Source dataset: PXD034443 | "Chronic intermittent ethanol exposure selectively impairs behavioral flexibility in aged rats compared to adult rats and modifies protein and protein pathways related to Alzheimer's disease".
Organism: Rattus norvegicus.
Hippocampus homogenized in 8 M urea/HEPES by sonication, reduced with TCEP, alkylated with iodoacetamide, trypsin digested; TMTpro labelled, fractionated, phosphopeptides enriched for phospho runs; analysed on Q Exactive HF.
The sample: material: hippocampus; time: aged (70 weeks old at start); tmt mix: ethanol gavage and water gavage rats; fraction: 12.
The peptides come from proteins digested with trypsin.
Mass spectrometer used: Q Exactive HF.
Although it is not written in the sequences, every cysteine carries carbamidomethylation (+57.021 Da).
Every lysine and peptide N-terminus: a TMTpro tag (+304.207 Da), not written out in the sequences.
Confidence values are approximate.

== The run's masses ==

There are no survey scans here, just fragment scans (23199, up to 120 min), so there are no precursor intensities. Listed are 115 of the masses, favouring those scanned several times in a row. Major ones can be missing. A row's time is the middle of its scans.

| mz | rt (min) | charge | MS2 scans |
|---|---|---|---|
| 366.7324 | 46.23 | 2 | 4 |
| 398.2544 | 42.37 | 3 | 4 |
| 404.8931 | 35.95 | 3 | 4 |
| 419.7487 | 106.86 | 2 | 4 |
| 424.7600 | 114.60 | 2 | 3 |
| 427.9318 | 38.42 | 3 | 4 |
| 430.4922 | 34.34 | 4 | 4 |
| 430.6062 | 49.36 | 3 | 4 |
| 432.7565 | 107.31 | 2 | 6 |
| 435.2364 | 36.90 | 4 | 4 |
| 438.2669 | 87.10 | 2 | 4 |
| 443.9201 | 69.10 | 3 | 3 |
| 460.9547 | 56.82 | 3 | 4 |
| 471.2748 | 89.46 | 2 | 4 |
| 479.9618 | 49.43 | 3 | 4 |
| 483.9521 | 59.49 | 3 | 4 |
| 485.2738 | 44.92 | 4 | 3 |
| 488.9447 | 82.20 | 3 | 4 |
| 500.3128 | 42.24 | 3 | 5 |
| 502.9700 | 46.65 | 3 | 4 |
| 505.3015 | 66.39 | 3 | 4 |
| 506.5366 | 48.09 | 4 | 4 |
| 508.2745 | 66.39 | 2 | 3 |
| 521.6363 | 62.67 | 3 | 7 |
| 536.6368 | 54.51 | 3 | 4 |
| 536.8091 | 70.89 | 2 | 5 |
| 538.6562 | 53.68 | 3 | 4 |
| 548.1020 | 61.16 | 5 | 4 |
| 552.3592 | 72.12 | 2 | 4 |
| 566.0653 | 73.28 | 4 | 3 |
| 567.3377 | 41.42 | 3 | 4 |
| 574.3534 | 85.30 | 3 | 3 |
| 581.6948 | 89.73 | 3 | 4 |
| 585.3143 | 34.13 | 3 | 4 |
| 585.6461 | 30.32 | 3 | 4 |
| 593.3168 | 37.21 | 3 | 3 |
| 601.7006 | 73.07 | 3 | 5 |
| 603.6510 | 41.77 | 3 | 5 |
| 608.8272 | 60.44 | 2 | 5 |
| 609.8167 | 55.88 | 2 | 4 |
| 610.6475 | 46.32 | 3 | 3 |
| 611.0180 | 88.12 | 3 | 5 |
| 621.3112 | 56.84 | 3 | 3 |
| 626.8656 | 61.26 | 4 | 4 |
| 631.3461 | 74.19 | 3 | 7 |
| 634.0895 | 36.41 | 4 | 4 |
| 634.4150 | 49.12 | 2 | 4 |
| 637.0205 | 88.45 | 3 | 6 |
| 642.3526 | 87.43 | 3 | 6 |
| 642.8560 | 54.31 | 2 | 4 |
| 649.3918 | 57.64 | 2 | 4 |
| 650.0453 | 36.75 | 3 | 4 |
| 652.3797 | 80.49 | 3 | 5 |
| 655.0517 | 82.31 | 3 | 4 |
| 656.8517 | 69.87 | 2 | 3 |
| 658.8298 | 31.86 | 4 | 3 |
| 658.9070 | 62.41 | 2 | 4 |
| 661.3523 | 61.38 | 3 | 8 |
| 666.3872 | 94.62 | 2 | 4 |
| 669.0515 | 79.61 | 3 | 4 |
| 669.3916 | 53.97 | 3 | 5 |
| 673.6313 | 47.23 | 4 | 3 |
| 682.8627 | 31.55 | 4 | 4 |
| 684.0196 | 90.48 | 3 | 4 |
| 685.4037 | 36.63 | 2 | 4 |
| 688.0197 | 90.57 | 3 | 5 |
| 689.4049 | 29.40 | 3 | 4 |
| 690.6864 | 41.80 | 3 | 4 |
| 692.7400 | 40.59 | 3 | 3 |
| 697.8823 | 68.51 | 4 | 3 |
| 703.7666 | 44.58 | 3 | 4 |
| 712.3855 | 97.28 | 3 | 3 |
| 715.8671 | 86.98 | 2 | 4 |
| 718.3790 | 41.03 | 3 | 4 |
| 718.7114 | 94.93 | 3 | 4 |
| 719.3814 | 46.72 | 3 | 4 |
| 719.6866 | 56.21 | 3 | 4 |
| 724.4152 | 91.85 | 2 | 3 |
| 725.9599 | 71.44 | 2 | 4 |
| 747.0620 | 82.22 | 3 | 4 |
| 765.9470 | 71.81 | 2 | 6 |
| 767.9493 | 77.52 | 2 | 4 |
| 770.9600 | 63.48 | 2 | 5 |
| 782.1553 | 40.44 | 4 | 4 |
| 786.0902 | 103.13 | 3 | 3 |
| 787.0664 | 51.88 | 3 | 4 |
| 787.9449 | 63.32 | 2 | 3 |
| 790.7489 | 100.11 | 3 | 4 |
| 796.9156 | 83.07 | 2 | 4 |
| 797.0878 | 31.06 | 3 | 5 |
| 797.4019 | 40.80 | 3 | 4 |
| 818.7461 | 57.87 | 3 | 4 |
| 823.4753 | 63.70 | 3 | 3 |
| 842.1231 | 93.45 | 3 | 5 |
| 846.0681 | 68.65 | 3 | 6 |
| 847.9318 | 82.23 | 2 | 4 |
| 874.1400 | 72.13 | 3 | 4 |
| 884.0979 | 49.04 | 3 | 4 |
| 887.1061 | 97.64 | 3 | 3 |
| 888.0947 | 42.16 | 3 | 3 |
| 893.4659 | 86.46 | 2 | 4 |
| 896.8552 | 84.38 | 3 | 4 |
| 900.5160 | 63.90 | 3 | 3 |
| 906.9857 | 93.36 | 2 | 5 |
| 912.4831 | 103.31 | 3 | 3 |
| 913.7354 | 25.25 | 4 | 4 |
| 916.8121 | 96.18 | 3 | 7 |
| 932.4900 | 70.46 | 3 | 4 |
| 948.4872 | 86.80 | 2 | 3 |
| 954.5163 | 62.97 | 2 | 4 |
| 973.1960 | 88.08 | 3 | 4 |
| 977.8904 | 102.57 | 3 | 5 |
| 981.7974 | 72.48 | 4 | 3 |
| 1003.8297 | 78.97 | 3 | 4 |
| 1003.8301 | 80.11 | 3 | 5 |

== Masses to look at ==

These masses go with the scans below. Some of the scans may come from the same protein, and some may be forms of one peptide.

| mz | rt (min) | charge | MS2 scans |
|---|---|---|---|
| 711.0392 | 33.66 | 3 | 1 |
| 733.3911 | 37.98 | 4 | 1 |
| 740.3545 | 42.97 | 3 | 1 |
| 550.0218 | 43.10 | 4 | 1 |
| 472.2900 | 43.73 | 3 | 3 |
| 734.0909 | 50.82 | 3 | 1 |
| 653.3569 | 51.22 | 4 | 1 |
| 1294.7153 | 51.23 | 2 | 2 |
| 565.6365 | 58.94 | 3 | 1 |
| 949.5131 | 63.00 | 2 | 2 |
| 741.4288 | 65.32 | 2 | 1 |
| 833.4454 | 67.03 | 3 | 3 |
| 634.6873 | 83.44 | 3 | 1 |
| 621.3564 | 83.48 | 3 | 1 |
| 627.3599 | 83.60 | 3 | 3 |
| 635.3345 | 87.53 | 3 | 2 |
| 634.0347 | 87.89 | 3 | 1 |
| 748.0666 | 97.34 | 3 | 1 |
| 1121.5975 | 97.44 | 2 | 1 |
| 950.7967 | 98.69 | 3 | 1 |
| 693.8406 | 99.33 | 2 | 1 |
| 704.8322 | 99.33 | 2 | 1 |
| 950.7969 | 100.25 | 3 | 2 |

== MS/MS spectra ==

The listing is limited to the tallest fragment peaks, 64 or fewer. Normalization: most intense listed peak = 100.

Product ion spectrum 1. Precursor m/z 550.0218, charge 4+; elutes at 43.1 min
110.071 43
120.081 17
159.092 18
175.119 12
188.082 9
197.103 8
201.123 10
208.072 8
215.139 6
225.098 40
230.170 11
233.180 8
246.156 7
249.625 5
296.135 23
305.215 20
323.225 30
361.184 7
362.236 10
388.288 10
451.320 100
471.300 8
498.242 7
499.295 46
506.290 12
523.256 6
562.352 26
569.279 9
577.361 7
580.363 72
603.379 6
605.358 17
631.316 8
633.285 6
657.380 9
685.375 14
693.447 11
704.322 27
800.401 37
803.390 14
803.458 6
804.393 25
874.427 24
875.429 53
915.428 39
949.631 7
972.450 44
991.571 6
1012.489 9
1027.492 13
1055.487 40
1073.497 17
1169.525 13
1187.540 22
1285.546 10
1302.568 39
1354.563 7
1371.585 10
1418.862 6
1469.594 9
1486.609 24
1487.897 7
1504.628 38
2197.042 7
Top candidate: GHWDDGTNDSDLEK (confidence 0.99)
Peak identities: 451.320 -> y1+, 580.363 -> y2+, 499.295 -> b2+, 972.450 -> b6+, 110.071 -> immonium H, 1055.487 -> b7-H2O+, 915.428 -> b5+, 1302.568 -> b9+, 1504.628 -> b11+, 800.401 -> b4+, 562.352 -> y2-H2O+, 1486.609 -> b11-H2O+, 1187.540 -> b8+, 305.215 -> tag ion, 159.092 -> immonium W, 1073.497 -> b7+, 685.375 -> b3+, 1169.525 -> b8-H2O+, 693.447 -> y3+, 1285.546 -> b9-NH3+, 362.236 -> b1+, 1371.585 -> b10-H2O+, 657.380 -> a3+, 471.300 -> a2+

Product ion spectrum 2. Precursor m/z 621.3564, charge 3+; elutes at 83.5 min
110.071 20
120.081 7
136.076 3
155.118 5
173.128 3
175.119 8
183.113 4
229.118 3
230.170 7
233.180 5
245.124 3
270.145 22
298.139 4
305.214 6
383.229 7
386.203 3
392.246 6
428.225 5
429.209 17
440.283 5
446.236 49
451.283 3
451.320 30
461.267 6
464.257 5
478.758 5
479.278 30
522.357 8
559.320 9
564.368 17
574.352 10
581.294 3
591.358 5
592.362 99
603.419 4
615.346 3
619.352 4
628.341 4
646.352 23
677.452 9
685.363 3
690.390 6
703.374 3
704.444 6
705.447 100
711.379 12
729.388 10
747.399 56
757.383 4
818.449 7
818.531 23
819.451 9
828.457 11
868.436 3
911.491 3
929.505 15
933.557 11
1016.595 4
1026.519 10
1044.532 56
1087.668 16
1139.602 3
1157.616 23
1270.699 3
Top candidate: SSLLLDTVT(-18.01)SIPSSR (confidence 0.40); alternatively SSLLLDT(-18.01)VTSIPSSR (confidence 0.40); alternatively another sequence or form (confidence 0.20)
Peak identities (top candidate): 705.447 -> b4+, 592.362 -> b3+, 1044.532 -> y10+, 446.236 -> y4+, 479.278 -> b2+, 1157.616 -> y11+, 646.352 -> y6+, 818.531 -> b5+, 270.145 -> int VT(-18.01)S, 564.368 -> a3+, 429.209 -> y4-NH3+, 929.505 -> y9+, 711.379 -> y7-H2O+, 828.457 -> y8+, 933.557 -> b6+, 1026.519 -> y10-H2O+, 729.388 -> y7+, 574.352 -> b3-H2O+, 677.452 -> a4+, 559.320 -> y5+, 175.119 -> y1+, 383.229 -> int VT(-18.01)SI, 461.267 -> b2-H2O+, 392.246 -> b1+, 305.214 -> tag ion, 155.118 -> int VT(-18.01)-CO, 428.225 -> y4-H2O+, 628.341 -> y6-H2O+, 1016.595 -> b7-H2O+, 183.113 -> int VT(-18.01), 911.491 -> y9-H2O+, 1139.602 -> y11-H2O+, 229.118 -> int LD, 451.283 -> a2+, 1270.699 -> y12+, 245.124 -> y2-NH3+

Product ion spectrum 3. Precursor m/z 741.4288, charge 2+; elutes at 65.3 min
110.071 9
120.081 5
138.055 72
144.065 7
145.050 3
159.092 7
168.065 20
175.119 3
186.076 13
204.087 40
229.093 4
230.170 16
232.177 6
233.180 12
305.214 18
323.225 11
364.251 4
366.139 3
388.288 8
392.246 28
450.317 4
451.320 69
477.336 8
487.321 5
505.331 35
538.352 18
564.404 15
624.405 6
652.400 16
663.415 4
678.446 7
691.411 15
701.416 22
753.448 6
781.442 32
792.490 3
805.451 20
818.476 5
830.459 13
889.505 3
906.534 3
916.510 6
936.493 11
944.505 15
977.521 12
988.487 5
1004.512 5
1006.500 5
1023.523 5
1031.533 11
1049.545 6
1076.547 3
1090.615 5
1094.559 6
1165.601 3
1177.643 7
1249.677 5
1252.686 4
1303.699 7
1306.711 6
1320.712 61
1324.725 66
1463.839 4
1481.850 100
Top candidate: SLFEYSK (confidence 0.99)
Peak identities: 1481.850 -> prec+, 451.320 -> y1+, 505.331 -> b2+, 781.442 -> b4+, 392.246 -> b1+, 701.416 -> y3+, 538.352 -> y2+, 305.214 -> tag ion, 652.400 -> b3+, 944.505 -> b5+, 830.459 -> y4+, 977.521 -> y5+, 1031.533 -> b6+, 477.336 -> a2+, 916.510 -> a5+, 624.405 -> a3+, 753.448 -> a4+, 1090.615 -> y6+, 487.321 -> b2-H2O+, 120.081 -> immonium F, 364.251 -> a1+

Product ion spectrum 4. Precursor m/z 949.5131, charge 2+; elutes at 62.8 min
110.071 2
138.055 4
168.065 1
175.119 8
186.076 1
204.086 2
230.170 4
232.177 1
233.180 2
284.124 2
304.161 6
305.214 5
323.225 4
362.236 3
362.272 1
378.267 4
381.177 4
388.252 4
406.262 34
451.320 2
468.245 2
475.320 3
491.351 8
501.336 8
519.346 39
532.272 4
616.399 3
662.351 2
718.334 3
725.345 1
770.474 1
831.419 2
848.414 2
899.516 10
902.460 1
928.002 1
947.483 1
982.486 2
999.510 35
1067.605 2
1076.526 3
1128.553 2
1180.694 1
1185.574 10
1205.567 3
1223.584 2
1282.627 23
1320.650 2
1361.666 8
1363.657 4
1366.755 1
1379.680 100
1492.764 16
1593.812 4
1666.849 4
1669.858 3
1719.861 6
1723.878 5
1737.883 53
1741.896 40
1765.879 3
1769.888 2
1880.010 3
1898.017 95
Top candidate: TLPPGEPALGEVEER (confidence 0.99)
Peak identities: 1379.680 -> y13+, 1898.017 -> prec+, 519.346 -> b2+, 999.510 -> y9+, 406.262 -> b1+, 1282.627 -> y12+, 1492.764 -> y14+, 1185.574 -> y11+, 899.516 -> b6+, 491.351 -> a2+, 1361.666 -> y13-H2O+, 501.336 -> b2-H2O+, 175.119 -> y1+, 304.161 -> y2+, 305.214 -> tag ion, 532.272 -> y4+, 381.177 -> int PPGE, 378.267 -> a1+, 718.334 -> y6+, 616.399 -> b3+, 831.419 -> y7+, 982.486 -> y9-NH3+, 1128.553 -> y10+, 1067.605 -> b8+, 284.124 -> int PGE, 468.245 -> int PALGE, 770.474 -> b5+, 902.460 -> y8+, 1366.755 -> b11+, 1180.694 -> b9+

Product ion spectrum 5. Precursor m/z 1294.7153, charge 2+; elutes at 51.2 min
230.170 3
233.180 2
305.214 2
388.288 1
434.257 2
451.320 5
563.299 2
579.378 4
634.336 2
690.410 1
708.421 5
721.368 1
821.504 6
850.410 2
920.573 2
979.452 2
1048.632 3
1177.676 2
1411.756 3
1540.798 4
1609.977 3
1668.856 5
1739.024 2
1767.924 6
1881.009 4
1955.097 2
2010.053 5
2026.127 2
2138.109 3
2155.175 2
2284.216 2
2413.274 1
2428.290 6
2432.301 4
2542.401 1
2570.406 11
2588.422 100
Top candidate: EEASEEKEQVLEQK (confidence 0.99)
Peak identities: 2588.422 -> prec+, 1767.924 -> b10+, 821.504 -> y4+, 1668.856 -> b9+, 708.421 -> y3+, 2010.053 -> b12+, 451.320 -> y1+, 1881.009 -> b11+, 579.378 -> y2+, 1540.798 -> b8+, 2138.109 -> b13+, 1048.632 -> y6+, 1411.756 -> b7+, 1609.977 -> y8+, 920.573 -> y5+, 305.214 -> tag ion, 979.452 -> b6+, 1177.676 -> y7+, 434.257 -> b1+, 850.410 -> b5+, 563.299 -> b2+, 1955.097 -> y11+, 2026.127 -> y12+, 634.336 -> b3+, 1739.024 -> y9+, 2155.175 -> y13+, 721.368 -> b4+, 690.410 -> y3-H2O+

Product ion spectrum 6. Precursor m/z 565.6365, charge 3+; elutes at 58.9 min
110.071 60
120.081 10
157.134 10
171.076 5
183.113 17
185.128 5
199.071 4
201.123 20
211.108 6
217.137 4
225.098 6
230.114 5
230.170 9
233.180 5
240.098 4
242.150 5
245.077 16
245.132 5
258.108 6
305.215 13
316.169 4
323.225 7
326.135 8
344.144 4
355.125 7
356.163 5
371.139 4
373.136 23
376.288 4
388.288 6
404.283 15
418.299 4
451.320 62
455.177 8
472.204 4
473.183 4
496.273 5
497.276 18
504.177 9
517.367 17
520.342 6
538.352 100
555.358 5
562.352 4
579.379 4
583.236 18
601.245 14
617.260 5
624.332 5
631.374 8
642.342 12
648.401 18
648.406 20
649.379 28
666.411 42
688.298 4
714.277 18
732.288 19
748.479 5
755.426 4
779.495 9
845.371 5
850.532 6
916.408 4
Top candidate: unassigned

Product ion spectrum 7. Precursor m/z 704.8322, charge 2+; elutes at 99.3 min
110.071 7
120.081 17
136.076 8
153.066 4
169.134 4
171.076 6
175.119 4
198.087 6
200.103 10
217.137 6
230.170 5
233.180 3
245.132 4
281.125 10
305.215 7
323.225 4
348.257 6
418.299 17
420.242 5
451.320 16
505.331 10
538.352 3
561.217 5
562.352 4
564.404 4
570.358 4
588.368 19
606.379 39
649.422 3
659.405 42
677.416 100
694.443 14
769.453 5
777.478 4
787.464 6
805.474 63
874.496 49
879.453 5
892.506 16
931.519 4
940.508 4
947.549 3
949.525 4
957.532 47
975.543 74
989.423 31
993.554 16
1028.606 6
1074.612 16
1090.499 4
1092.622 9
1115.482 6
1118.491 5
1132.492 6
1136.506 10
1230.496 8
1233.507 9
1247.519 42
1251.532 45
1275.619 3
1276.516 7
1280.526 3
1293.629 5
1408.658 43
Top candidate: no peptide assigned

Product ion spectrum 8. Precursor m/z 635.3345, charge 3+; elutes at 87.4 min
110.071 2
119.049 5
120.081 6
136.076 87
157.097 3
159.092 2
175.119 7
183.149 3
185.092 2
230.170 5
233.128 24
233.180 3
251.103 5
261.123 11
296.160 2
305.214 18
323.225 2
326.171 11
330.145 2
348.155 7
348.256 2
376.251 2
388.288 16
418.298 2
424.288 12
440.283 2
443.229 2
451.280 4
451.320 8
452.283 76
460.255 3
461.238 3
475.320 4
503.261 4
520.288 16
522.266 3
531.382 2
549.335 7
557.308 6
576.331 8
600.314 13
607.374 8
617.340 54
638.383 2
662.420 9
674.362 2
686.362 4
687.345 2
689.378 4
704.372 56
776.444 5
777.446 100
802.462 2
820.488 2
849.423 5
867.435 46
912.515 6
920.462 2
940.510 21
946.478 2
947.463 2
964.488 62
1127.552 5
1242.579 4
Top candidate: FPIDYPYSPPTFR (confidence 0.99)
Peak identities: 777.446 -> b4+, 136.076 -> immonium Y, 452.283 -> b1+, 964.488 -> y8+, 704.372 -> y6+, 617.340 -> y5+, 867.435 -> y7+, 233.128 -> int YP-CO, 940.510 -> b5+, 305.214 -> tag ion, 520.288 -> y4+, 600.314 -> y5-NH3+, 424.288 -> a1+, 261.123 -> int YP, 326.171 -> int PID, 662.420 -> b3+, 175.119 -> y1+, 549.335 -> b2+, 348.155 -> int PYS, 912.515 -> a5+, 120.081 -> immonium F, 251.103 -> int YS, 1127.552 -> y9+, 849.423 -> y7-H2O+, 686.362 -> y6-H2O+, 1242.579 -> y10+, 503.261 -> y4-NH3+, 157.097 -> int SP-CO, 946.478 -> y8-H2O+, 687.345 -> y6-NH3+, 947.463 -> y8-NH3+, 330.145 -> int PYS-H2O, 185.092 -> int SP, 296.160 -> int PPT, 443.229 -> int PPTF

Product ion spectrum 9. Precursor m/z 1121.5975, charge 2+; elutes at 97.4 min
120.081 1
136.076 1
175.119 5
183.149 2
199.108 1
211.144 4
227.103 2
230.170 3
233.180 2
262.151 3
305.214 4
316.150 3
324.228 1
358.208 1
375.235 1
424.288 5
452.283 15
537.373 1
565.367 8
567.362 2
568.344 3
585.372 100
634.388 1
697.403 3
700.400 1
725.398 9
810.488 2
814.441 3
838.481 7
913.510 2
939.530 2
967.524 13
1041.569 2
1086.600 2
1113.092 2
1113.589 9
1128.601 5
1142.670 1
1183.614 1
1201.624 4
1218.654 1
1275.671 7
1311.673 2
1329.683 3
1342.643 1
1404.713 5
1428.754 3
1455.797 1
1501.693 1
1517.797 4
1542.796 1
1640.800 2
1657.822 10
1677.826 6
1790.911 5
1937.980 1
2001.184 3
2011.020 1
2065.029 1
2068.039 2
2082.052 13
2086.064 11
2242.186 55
Top candidate: FLCLEFSQVNDPLISR (confidence 0.99)
Peak identities: 585.372 -> y5+, 2242.186 -> prec+, 452.283 -> b1+, 967.524 -> b5+, 1657.822 -> b11+, 725.398 -> b3+, 565.367 -> b2+, 1275.671 -> y11+, 838.481 -> b4+, 1677.826 -> y14+, 1404.713 -> y12+, 1790.911 -> y15+, 1128.601 -> y10+, 424.288 -> a1+, 175.119 -> y1+, 1201.624 -> b7+, 1517.797 -> y13+, 305.214 -> tag ion, 211.144 -> int PL, 1329.683 -> b8+, 1428.754 -> b9+, 568.344 -> y5-NH3+, 262.151 -> y2+, 814.441 -> y7+, 697.403 -> a3+, 913.510 -> y8+, 1113.092 -> prec-NH3++, 183.149 -> int PL-CO, 1041.569 -> y9+, 1311.673 -> b8-H2O+, 810.488 -> a4+, 567.362 -> y5-H2O+, 939.530 -> a5+, 1640.800 -> b11-NH3+, 324.228 -> int PLI, 700.400 -> y6+, 537.373 -> a2+, 1183.614 -> b7-H2O+, 1542.796 -> b10+, 375.235 -> y3+, 358.208 -> y3-NH3+, 120.081 -> immonium F

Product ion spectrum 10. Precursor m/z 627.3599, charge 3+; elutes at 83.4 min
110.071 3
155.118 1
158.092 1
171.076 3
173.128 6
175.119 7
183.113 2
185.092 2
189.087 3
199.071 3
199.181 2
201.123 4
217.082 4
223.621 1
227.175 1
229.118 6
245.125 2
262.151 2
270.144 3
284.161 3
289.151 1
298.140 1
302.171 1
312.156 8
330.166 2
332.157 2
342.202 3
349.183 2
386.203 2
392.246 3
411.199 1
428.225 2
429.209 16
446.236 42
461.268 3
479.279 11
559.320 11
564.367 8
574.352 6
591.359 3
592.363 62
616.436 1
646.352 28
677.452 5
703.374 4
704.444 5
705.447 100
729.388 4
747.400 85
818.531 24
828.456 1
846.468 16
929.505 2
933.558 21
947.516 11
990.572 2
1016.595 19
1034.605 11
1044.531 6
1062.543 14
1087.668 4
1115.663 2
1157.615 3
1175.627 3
Top candidate: SSLLLDTVTSIPSSR (confidence 0.99)
Peak identities: 705.447 -> b4+, 747.400 -> y7+, 592.363 -> b3+, 446.236 -> y4+, 646.352 -> y6+, 818.531 -> b5+, 933.558 -> b6+, 1016.595 -> b7-H2O+, 846.468 -> y8+, 429.209 -> y4-NH3+, 1062.543 -> y10+, 479.279 -> b2+, 559.320 -> y5+, 947.516 -> y9+, 1034.605 -> b7+, 312.156 -> int LDT-H2O, 564.367 -> a3+, 175.119 -> y1+, 1044.531 -> y10-H2O+, 173.128 -> int SL-CO, 574.352 -> b3-H2O+, 229.118 -> int LD, 677.452 -> a4+, 729.388 -> y7-H2O+, 201.123 -> int SL, 217.082 -> int DT, 342.202 -> int LLD, 392.246 -> b1+, 1175.627 -> y11+, 199.071 -> int DT-H2O, 284.161 -> int TVT-H2O, 461.268 -> b2-H2O+, 171.076 -> int TS-H2O, 1157.615 -> y11-H2O+, 189.087 -> int TS, 428.225 -> y4-H2O+, 245.125 -> y2-NH3+, 330.166 -> int LDT, 1115.663 -> b8-H2O+, 332.157 -> y3-NH3+, 349.183 -> y3+, 185.092 -> int PS, 199.181 -> int LL-CO, 929.505 -> y9-H2O+, 262.151 -> y2+, 183.113 -> int SL-H2O, 223.621 -> y4++, 828.456 -> y8-H2O+, 227.175 -> int LL, 158.092 -> y1-NH3+, 302.171 -> int TVT

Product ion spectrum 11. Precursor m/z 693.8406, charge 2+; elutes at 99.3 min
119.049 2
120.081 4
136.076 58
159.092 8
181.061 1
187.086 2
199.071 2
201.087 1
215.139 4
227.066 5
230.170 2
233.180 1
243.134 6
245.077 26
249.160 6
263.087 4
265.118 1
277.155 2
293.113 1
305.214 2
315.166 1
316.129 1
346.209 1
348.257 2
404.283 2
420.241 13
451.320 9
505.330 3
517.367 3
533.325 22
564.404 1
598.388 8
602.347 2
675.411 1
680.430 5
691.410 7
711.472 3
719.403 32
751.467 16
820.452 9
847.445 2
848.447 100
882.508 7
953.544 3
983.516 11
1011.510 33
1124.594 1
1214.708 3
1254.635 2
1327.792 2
Top candidate: DLWEYIED (confidence 0.99)
Peak identities: 848.447 -> b4+, 136.076 -> immonium Y, 1011.510 -> b5+, 719.403 -> b3+, 245.077 -> y2-H2O+, 533.325 -> b2+, 420.241 -> b1+, 983.516 -> a5+, 820.452 -> a4+, 159.092 -> immonium W, 691.410 -> a3+, 249.160 -> int YI-CO, 243.134 -> int IE, 215.139 -> int IE-CO, 263.087 -> y2+, 505.330 -> a2+, 305.214 -> tag ion, 277.155 -> int YI, 265.118 -> int EY-CO, 1124.594 -> b6+, 316.129 -> int WE, 293.113 -> int EY
Probably mixed in: VIYAMAEDGLLFK (3+, m/z 693.40): 451.320 -> y1+, 517.367 -> b2+, 598.388 -> y2+, 680.430 -> b3+, 711.472 -> y3+, 751.467 -> b4+, 882.508 -> b5+, 953.544 -> b6+, 1254.635 -> b9+

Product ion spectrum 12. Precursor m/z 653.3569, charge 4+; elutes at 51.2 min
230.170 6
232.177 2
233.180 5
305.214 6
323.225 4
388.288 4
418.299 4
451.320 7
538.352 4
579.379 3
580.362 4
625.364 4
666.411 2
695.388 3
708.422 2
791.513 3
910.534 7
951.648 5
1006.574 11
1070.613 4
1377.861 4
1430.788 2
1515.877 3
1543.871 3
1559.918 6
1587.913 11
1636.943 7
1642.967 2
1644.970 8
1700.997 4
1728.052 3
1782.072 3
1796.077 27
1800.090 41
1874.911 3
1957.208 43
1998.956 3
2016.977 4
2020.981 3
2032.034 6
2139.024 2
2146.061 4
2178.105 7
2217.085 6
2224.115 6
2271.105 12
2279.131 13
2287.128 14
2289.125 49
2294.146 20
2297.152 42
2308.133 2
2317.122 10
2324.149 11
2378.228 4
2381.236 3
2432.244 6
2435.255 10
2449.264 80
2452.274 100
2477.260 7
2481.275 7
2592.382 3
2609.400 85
Top candidate: none found

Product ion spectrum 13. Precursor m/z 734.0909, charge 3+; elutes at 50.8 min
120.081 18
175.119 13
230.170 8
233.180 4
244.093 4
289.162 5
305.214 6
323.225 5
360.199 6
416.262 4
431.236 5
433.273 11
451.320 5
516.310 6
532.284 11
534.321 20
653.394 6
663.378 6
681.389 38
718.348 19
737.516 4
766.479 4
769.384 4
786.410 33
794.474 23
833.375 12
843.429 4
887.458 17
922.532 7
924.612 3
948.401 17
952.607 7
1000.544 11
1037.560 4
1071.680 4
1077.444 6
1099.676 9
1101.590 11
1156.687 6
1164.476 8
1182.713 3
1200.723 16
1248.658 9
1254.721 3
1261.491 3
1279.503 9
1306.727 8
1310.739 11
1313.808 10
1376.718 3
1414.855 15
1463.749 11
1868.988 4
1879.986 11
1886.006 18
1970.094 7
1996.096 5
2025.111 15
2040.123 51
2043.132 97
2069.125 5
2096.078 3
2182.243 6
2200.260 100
Top candidate: none found
A peptide near this m/z would explain some peaks: QTFLQDSEDDGETAAGGR (3+, m/z 734.35): 175.119 -> y1+, 289.162 -> y3+, 360.199 -> y4+, 431.236 -> y5+, 532.284 -> y6+, 534.321 -> b2+, 681.389 -> b3+, 718.348 -> y8+, 794.474 -> b4+, 833.375 -> y9+, 922.532 -> b5+, 948.401 -> y10+, 1037.560 -> b6+, 1077.444 -> y11+, 1164.476 -> y12+, 1279.503 -> y13+

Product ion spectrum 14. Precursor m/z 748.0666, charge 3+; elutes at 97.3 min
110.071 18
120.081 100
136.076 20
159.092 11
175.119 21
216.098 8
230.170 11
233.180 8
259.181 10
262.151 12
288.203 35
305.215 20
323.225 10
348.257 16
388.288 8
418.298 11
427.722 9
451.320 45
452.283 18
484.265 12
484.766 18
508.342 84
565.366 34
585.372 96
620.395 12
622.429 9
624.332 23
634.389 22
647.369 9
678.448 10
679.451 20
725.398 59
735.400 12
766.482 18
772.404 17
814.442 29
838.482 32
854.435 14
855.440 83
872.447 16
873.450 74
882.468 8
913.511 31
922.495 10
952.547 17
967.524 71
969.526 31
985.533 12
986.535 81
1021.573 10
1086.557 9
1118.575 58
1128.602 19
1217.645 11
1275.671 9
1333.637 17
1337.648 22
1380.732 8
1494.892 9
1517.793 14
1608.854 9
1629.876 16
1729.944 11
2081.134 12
Same neutral mass as scan 9, at another charge and at about the same time. The peaks in common include that scan's y1+, y2+, y5+, y7+, y8+, y10+, y11+ and y13+.
Top candidate: FLCLEFSQVNDPLISR (confidence 0.99)
Peak identities: 120.081 -> immonium F, 585.372 -> y5+, 967.524 -> b5+, 725.398 -> b3+, 565.366 -> b2+, 838.482 -> b4+, 913.511 -> y8+, 814.442 -> y7+, 175.119 -> y1+, 305.215 -> tag ion, 1128.602 -> y10+, 452.283 -> b1+, 1517.793 -> y13+, 262.151 -> y2+, 1275.671 -> y11+

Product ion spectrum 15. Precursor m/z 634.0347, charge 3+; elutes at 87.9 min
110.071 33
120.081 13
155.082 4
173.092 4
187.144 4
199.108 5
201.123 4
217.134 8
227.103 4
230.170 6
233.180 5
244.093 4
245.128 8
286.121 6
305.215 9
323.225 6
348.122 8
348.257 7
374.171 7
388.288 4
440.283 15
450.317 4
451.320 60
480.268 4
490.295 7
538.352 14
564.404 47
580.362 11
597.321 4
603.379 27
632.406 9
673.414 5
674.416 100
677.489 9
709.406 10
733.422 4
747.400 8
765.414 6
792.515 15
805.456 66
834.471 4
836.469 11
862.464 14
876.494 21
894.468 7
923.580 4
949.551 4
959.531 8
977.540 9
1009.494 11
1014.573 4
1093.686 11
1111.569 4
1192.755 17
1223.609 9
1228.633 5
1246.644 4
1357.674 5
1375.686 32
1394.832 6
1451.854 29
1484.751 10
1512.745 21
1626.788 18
Top candidate: GAGLAMATMDIIK (confidence 0.99)
Peak identities: 674.416 -> b5+, 805.456 -> b6+, 451.320 -> y1+, 564.404 -> y2+, 603.379 -> b4+, 876.494 -> b7+, 792.515 -> y4+, 677.489 -> y3+, 977.540 -> b8+, 305.215 -> tag ion, 1223.609 -> b10+, 959.531 -> b8-H2O+, 348.122 -> int TMD, 490.295 -> b3+, 949.551 -> a8+, 173.092 -> int AT, 155.082 -> int AT-H2O

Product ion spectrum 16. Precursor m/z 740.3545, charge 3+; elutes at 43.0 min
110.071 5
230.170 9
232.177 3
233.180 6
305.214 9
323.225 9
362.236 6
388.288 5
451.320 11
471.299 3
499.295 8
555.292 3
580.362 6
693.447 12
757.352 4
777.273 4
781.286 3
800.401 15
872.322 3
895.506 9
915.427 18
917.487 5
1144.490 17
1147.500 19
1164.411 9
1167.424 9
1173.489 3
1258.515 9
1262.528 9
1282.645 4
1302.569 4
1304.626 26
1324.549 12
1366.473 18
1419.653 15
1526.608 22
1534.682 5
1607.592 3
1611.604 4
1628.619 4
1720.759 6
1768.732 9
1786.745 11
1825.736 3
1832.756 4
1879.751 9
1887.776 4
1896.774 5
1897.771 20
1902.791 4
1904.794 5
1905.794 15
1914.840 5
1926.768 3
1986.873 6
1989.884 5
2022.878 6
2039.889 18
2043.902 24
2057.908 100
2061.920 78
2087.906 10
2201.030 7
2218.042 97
Compared with scan 1, this peptide measures about 21.98 Da heavier. The peaks in common include that scan's b1+, b2+, b4+, y1+, y2+ and y3+. Shifted by that mass: scan 1's b9+ to 1324.549, b11+ to 1526.608.
Top candidate: GHWDDGTNDSDLEK + a sodium ion in place of a proton (+21.982 Da) (site open) (confidence 0.90)
Peak identities: 1526.608 -> b11+, 1419.653 -> y10+, 800.401 -> b4+, 693.447 -> y3+, 1324.549 -> b9+, 451.320 -> y1+, 1768.732 -> b13+, 305.214 -> tag ion, 895.506 -> y5+, 499.295 -> b2+, 1720.759 -> y12+, 362.236 -> b1+, 580.362 -> y2+, 110.071 -> immonium H, 1534.682 -> y11+, 1282.645 -> y9+, 471.299 -> a2+

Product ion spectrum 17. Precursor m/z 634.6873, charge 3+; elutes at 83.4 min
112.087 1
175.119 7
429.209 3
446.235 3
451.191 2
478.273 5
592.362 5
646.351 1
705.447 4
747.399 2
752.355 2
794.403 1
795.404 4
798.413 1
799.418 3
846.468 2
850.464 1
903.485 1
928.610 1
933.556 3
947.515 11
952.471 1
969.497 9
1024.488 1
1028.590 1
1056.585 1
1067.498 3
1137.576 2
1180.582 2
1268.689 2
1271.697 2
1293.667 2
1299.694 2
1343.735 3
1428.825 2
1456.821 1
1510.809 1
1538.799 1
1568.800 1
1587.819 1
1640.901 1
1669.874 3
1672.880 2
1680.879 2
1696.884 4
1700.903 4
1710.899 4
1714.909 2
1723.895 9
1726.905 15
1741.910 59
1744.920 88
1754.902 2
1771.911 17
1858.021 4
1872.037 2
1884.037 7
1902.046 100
Top candidate: SSLLLDTVTSIPSSR with a sodium ion in place of a proton (+21.982 Da) (unlocalised) (confidence 0.40); alternatively another sequence or form (confidence 0.60)
Peak identities: 1902.046 -> prec+, 947.515 -> y9+, 175.119 -> y1+, 592.362 -> b3+, 705.447 -> b4+, 446.235 -> y4+, 1343.735 -> b10+, 1067.498 -> y10-NH3+, 429.209 -> y4-NH3+, 1180.582 -> y11-NH3+, 846.468 -> y8+, 1293.667 -> y12-NH3+, 1428.825 -> a11+, 747.399 -> y7+, 646.351 -> y6+, 1640.901 -> b13+, 1456.821 -> b11+, 112.087 -> immonium R-NH3, 1510.809 -> y14+, 1028.590 -> a7+, 1056.585 -> b7+

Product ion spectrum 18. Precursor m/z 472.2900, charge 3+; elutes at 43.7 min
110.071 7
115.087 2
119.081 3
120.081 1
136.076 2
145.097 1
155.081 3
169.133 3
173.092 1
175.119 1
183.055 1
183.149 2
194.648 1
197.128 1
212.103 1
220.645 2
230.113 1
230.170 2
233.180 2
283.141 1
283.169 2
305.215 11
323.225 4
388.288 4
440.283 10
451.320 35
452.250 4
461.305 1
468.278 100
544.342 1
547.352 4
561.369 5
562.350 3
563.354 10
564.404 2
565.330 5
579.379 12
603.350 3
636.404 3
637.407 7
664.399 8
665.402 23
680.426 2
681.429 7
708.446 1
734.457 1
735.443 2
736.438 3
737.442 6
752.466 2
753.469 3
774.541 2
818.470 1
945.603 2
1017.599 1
Top candidate: YPVATQK (confidence 0.99)
Peak identities: 468.278 -> b1+, 451.320 -> y1+, 579.379 -> y2+, 305.215 -> tag ion, 440.283 -> a1+, 664.399 -> b3+, 565.330 -> b2+, 561.369 -> y2-H2O+, 562.350 -> y2-NH3+, 636.404 -> a3+, 155.081 -> int AT-H2O, 169.133 -> int PV-CO, 136.076 -> immonium Y, 735.443 -> b4+, 680.426 -> y3+, 818.470 -> b5-H2O+, 230.113 -> int TQ, 145.097 -> int AT-CO, 197.128 -> int PV, 212.103 -> int TQ-H2O, 173.092 -> int AT

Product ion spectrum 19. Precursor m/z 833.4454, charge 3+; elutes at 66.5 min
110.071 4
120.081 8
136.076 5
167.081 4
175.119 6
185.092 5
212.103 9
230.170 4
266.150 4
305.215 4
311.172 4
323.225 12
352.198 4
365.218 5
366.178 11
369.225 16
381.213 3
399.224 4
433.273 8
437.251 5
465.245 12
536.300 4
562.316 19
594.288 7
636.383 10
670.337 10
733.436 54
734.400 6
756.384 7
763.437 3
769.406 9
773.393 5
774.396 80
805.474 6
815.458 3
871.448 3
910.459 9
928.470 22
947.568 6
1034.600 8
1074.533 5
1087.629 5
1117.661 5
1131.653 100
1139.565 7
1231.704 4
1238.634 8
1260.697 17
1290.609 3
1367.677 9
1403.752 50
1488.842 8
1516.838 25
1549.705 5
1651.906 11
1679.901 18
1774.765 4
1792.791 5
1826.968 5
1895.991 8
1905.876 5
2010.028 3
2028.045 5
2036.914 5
Top candidate: QEPDPGPNVEPSITPPAVPPR (confidence 0.99)
Peak identities: 1131.653 -> y11+, 774.396 -> b4+, 733.436 -> y7+, 928.470 -> b6+, 562.316 -> b2+, 1260.697 -> y12+, 369.225 -> y3+, 465.245 -> int PGPNV, 366.178 -> int PGPN, 636.383 -> y6+, 212.103 -> int PN, 910.459 -> b6-H2O+, 1367.677 -> b10+, 1238.634 -> b9+, 433.273 -> b1+, 1034.600 -> y10+, 594.288 -> int PGPNVE, 1139.565 -> b8+, 756.384 -> b4-H2O+, 947.568 -> y9+, 175.119 -> y1+, 185.092 -> int PS, 365.218 -> int PPAV, 352.198 -> y3-NH3+, 167.081 -> int PS-H2O, 399.224 -> int PSIT, 311.172 -> int PNV, 266.150 -> int PPA, 305.215 -> tag ion, 871.448 -> b5+

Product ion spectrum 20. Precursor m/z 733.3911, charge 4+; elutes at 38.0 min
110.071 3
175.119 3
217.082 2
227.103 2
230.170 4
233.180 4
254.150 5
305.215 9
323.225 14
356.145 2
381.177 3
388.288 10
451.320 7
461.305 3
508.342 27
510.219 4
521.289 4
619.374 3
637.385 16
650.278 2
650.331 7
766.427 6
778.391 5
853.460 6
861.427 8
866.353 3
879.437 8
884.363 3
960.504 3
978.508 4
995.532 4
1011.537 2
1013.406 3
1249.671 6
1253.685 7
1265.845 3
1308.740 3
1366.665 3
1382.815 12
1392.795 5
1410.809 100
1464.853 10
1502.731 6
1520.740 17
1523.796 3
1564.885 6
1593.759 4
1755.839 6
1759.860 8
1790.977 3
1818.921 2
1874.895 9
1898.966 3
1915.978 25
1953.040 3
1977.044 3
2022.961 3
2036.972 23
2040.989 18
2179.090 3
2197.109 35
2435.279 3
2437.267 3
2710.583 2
Top candidate: SEEQTVKPGPEEGTSEEGK (confidence 0.99)
Peak identities: 1410.809 -> b7+, 508.342 -> y2+, 1520.740 -> y12+, 637.385 -> y3+, 1382.815 -> a7+, 305.215 -> tag ion, 879.437 -> b5+, 861.427 -> b5-H2O+, 451.320 -> y1+, 650.331 -> b3+, 1564.885 -> b9+, 766.427 -> y4+, 1502.731 -> y12-H2O+, 853.460 -> y5+, 778.391 -> b4+, 1392.795 -> b7-H2O+, 978.508 -> b6+, 521.289 -> b2+, 510.219 -> int PGPEE, 381.177 -> int PGPE, 1953.040 -> y13+, 619.374 -> y3-H2O+, 1977.044 -> b13+, 1366.665 -> y10+, 1790.977 -> b11+, 1011.537 -> y7+, 356.145 -> int PEE, 217.082 -> int SE, 227.103 -> int PE

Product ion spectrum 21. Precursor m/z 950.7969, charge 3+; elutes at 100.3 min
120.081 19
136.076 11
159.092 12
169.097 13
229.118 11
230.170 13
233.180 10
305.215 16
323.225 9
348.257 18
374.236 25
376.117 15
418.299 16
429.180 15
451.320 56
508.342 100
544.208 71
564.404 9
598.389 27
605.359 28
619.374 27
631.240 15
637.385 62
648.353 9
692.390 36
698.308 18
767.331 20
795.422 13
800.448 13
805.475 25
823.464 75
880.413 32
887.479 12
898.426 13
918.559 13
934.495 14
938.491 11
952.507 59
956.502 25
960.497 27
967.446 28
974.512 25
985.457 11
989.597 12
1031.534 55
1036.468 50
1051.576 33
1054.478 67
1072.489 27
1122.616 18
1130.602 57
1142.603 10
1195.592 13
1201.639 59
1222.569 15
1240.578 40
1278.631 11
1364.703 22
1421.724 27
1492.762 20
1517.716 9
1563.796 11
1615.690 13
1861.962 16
Top candidate: S(+79.97)PESLSSPAMEDLAVEWEGK (confidence 0.98)
Peak identities: 508.342 -> y2+, 823.464 -> y4+, 544.208 -> int PAMED, 1054.478 -> b7-H2O+, 637.385 -> y3+, 952.507 -> y5+, 451.320 -> y1+, 1240.578 -> b9+, 1051.576 -> y6+, 880.413 -> b5-H2O+, 967.446 -> b6-H2O+, 1072.489 -> b7+, 619.374 -> y3-H2O+, 974.512 -> b7-H3PO4+, 767.331 -> b4-H2O+, 698.308 -> b3+, 1122.616 -> y7+, 305.215 -> tag ion, 376.117 -> int MED, 429.180 -> int PAME, 1222.569 -> b9-H2O+, 934.495 -> y5-H2O+, 169.097 -> int PA, 898.426 -> b5+, 800.448 -> b5-H3PO4+, 1615.690 -> b12+, 159.092 -> immonium W, 887.479 -> b6-H3PO4+, 985.457 -> b6+, 229.118 -> int DL, 1142.603 -> b9-H3PO4+, 1517.716 -> b12-H3PO4+

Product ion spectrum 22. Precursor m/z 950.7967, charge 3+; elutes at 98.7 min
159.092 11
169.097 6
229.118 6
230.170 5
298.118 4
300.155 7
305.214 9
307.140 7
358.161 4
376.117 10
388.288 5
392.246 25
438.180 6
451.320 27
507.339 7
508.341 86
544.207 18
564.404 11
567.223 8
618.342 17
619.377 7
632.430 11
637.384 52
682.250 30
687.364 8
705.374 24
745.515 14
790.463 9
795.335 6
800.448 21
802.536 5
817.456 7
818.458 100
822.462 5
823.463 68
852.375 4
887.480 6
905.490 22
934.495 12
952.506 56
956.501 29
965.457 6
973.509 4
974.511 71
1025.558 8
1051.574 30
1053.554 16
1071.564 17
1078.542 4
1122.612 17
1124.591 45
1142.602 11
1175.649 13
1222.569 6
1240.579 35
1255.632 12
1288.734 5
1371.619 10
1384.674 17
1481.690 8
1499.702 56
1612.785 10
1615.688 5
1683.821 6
Same precursor as scan 21, but 2 min earlier. A modification may sit on another residue here, which would move the fragments between the two sites. Recurring here: scan 21's b12+, y1+, y2+, y3+, y4+, y5+, y6+ and y7+.
Top candidate: SPESLSS(+79.97)PAMEDLAVEWEGK (confidence 0.98)
Peak identities: 818.458 -> b5+, 508.341 -> y2+, 974.511 -> b7-H3PO4+, 823.463 -> y4+, 952.506 -> y5+, 637.384 -> y3+, 1240.579 -> b9+, 1051.574 -> y6+, 451.320 -> y1+, 392.246 -> b1+, 705.374 -> b4+, 905.490 -> b6+, 800.448 -> b5-H2O+, 544.207 -> int PAMED, 1071.564 -> b8-H3PO4+, 618.342 -> b3+, 1122.612 -> y7+, 934.495 -> y5-H2O+, 1142.602 -> b9-H3PO4+, 159.092 -> immonium W, 1371.619 -> b10+, 376.117 -> int MED, 790.463 -> a5+, 305.214 -> tag ion, 687.364 -> b4-H2O+, 619.377 -> y3-H2O+, 300.155 -> int DLA, 1222.569 -> b9-H2O+, 229.118 -> int DL, 887.480 -> b6-H2O+, 169.097 -> int PA, 1615.688 -> b12+, 358.161 -> int EDL

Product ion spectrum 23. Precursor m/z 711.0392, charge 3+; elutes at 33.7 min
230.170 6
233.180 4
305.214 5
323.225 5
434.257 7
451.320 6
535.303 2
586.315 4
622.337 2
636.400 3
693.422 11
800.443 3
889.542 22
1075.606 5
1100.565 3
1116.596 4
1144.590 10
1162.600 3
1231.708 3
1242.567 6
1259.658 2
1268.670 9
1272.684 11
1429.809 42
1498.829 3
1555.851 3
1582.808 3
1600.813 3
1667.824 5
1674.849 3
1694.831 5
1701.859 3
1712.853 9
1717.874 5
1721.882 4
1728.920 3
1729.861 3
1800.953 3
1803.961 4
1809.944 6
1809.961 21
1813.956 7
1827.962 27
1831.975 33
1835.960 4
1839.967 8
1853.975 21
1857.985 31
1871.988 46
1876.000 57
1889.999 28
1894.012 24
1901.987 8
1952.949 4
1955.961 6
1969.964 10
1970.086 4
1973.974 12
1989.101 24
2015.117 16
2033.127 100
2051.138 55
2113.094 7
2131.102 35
Top candidate: ETS(+79.97)PTRGEPVGGQK (confidence 0.60); alternatively ETSPT(+79.97)RGEPVGGQK (confidence 0.25)
Peak identities (top candidate): 1429.809 -> y11+, 2131.102 -> prec+, 889.542 -> y6+, 693.422 -> y4+, 1144.590 -> b8-H3PO4+, 434.257 -> b1+, 1242.567 -> b8+, 451.320 -> y1+, 1075.606 -> y8+, 305.214 -> tag ion, 800.443 -> y13-H3PO4++, 1231.708 -> y9+, 1582.808 -> b13-H3PO4+, 636.400 -> y3+, 1498.829 -> y12-H3PO4+, 535.303 -> b2+

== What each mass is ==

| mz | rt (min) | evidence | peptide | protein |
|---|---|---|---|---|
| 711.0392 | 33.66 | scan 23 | ETS(+79.97)PTRGEPVGGQK (site uncertain) | Map1a |
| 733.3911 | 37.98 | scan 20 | SEEQTVKPGPEEGTSEEGK | Map1a |
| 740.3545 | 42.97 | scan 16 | GHWDDGTNDSDLEK plus a sodium ion in place of a proton (+21.982 Da), site not determined | Map1a |
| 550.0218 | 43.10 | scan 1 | GHWDDGTNDSDLEK | Map1a |
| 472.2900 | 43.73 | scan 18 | YPVATQK | Map1a |
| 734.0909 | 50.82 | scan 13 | unlabelled | - |
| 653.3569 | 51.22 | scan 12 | unlabelled | - |
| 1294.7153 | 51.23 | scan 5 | EEASEEKEQVLEQK | Map1a |
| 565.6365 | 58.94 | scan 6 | unlabelled | - |
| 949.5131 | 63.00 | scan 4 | TLPPGEPALGEVEER | Map1a |
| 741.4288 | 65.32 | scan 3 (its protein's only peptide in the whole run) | SLFEYSK | Daglb (rests on one peptide) |
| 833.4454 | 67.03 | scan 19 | QEPDPGPNVEPSITPPAVPPR | Map1a |
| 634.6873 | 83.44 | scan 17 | SSLLLDTVTSIPSSR plus a sodium ion in place of a proton (+21.982 Da), site not determined (only a guess) | Map1a, if the peptide is right |
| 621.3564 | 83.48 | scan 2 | SSLLLDTVT(-18.01)SIPSSR (only a guess) | Map1a, if the peptide is right |
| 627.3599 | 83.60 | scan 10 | SSLLLDTVTSIPSSR | Map1a |
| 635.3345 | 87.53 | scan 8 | FPIDYPYSPPTFR | Ube2r2 |
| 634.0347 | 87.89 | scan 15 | GAGLAMATMDIIK | Sucla2 |
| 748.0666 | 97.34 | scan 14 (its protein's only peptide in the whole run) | FLCLEFSQVNDPLISR | Coq5 (rests on one peptide) |
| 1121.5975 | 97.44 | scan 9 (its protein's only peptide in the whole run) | FLCLEFSQVNDPLISR | Coq5 (rests on one peptide) |
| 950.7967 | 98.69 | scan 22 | SPESLSS(+79.97)PAMEDLAVEWEGK | Map1a |
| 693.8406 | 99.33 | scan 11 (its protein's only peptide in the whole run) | DLWEYIED | Arih1 (rests on one peptide) |
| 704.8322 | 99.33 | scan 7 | unlabelled | - |
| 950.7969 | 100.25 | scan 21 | S(+79.97)PESLSSPAMEDLAVEWEGK | Map1a |

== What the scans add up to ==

- Scans 1, 4, 5, 10, 16, 18, 19, 20, 21, 22 and 23: 9 peptides of Microtubule-associated protein 1A (Map1a, P34926). These scans cover residues 291-297, 863-877, 963-977, 1037-1055, 1301-1320, 1501-1514, 1620-1633, 2013-2033 and 2068-2081 of its 2774 residues. Scans 2 and 17 may belong here too.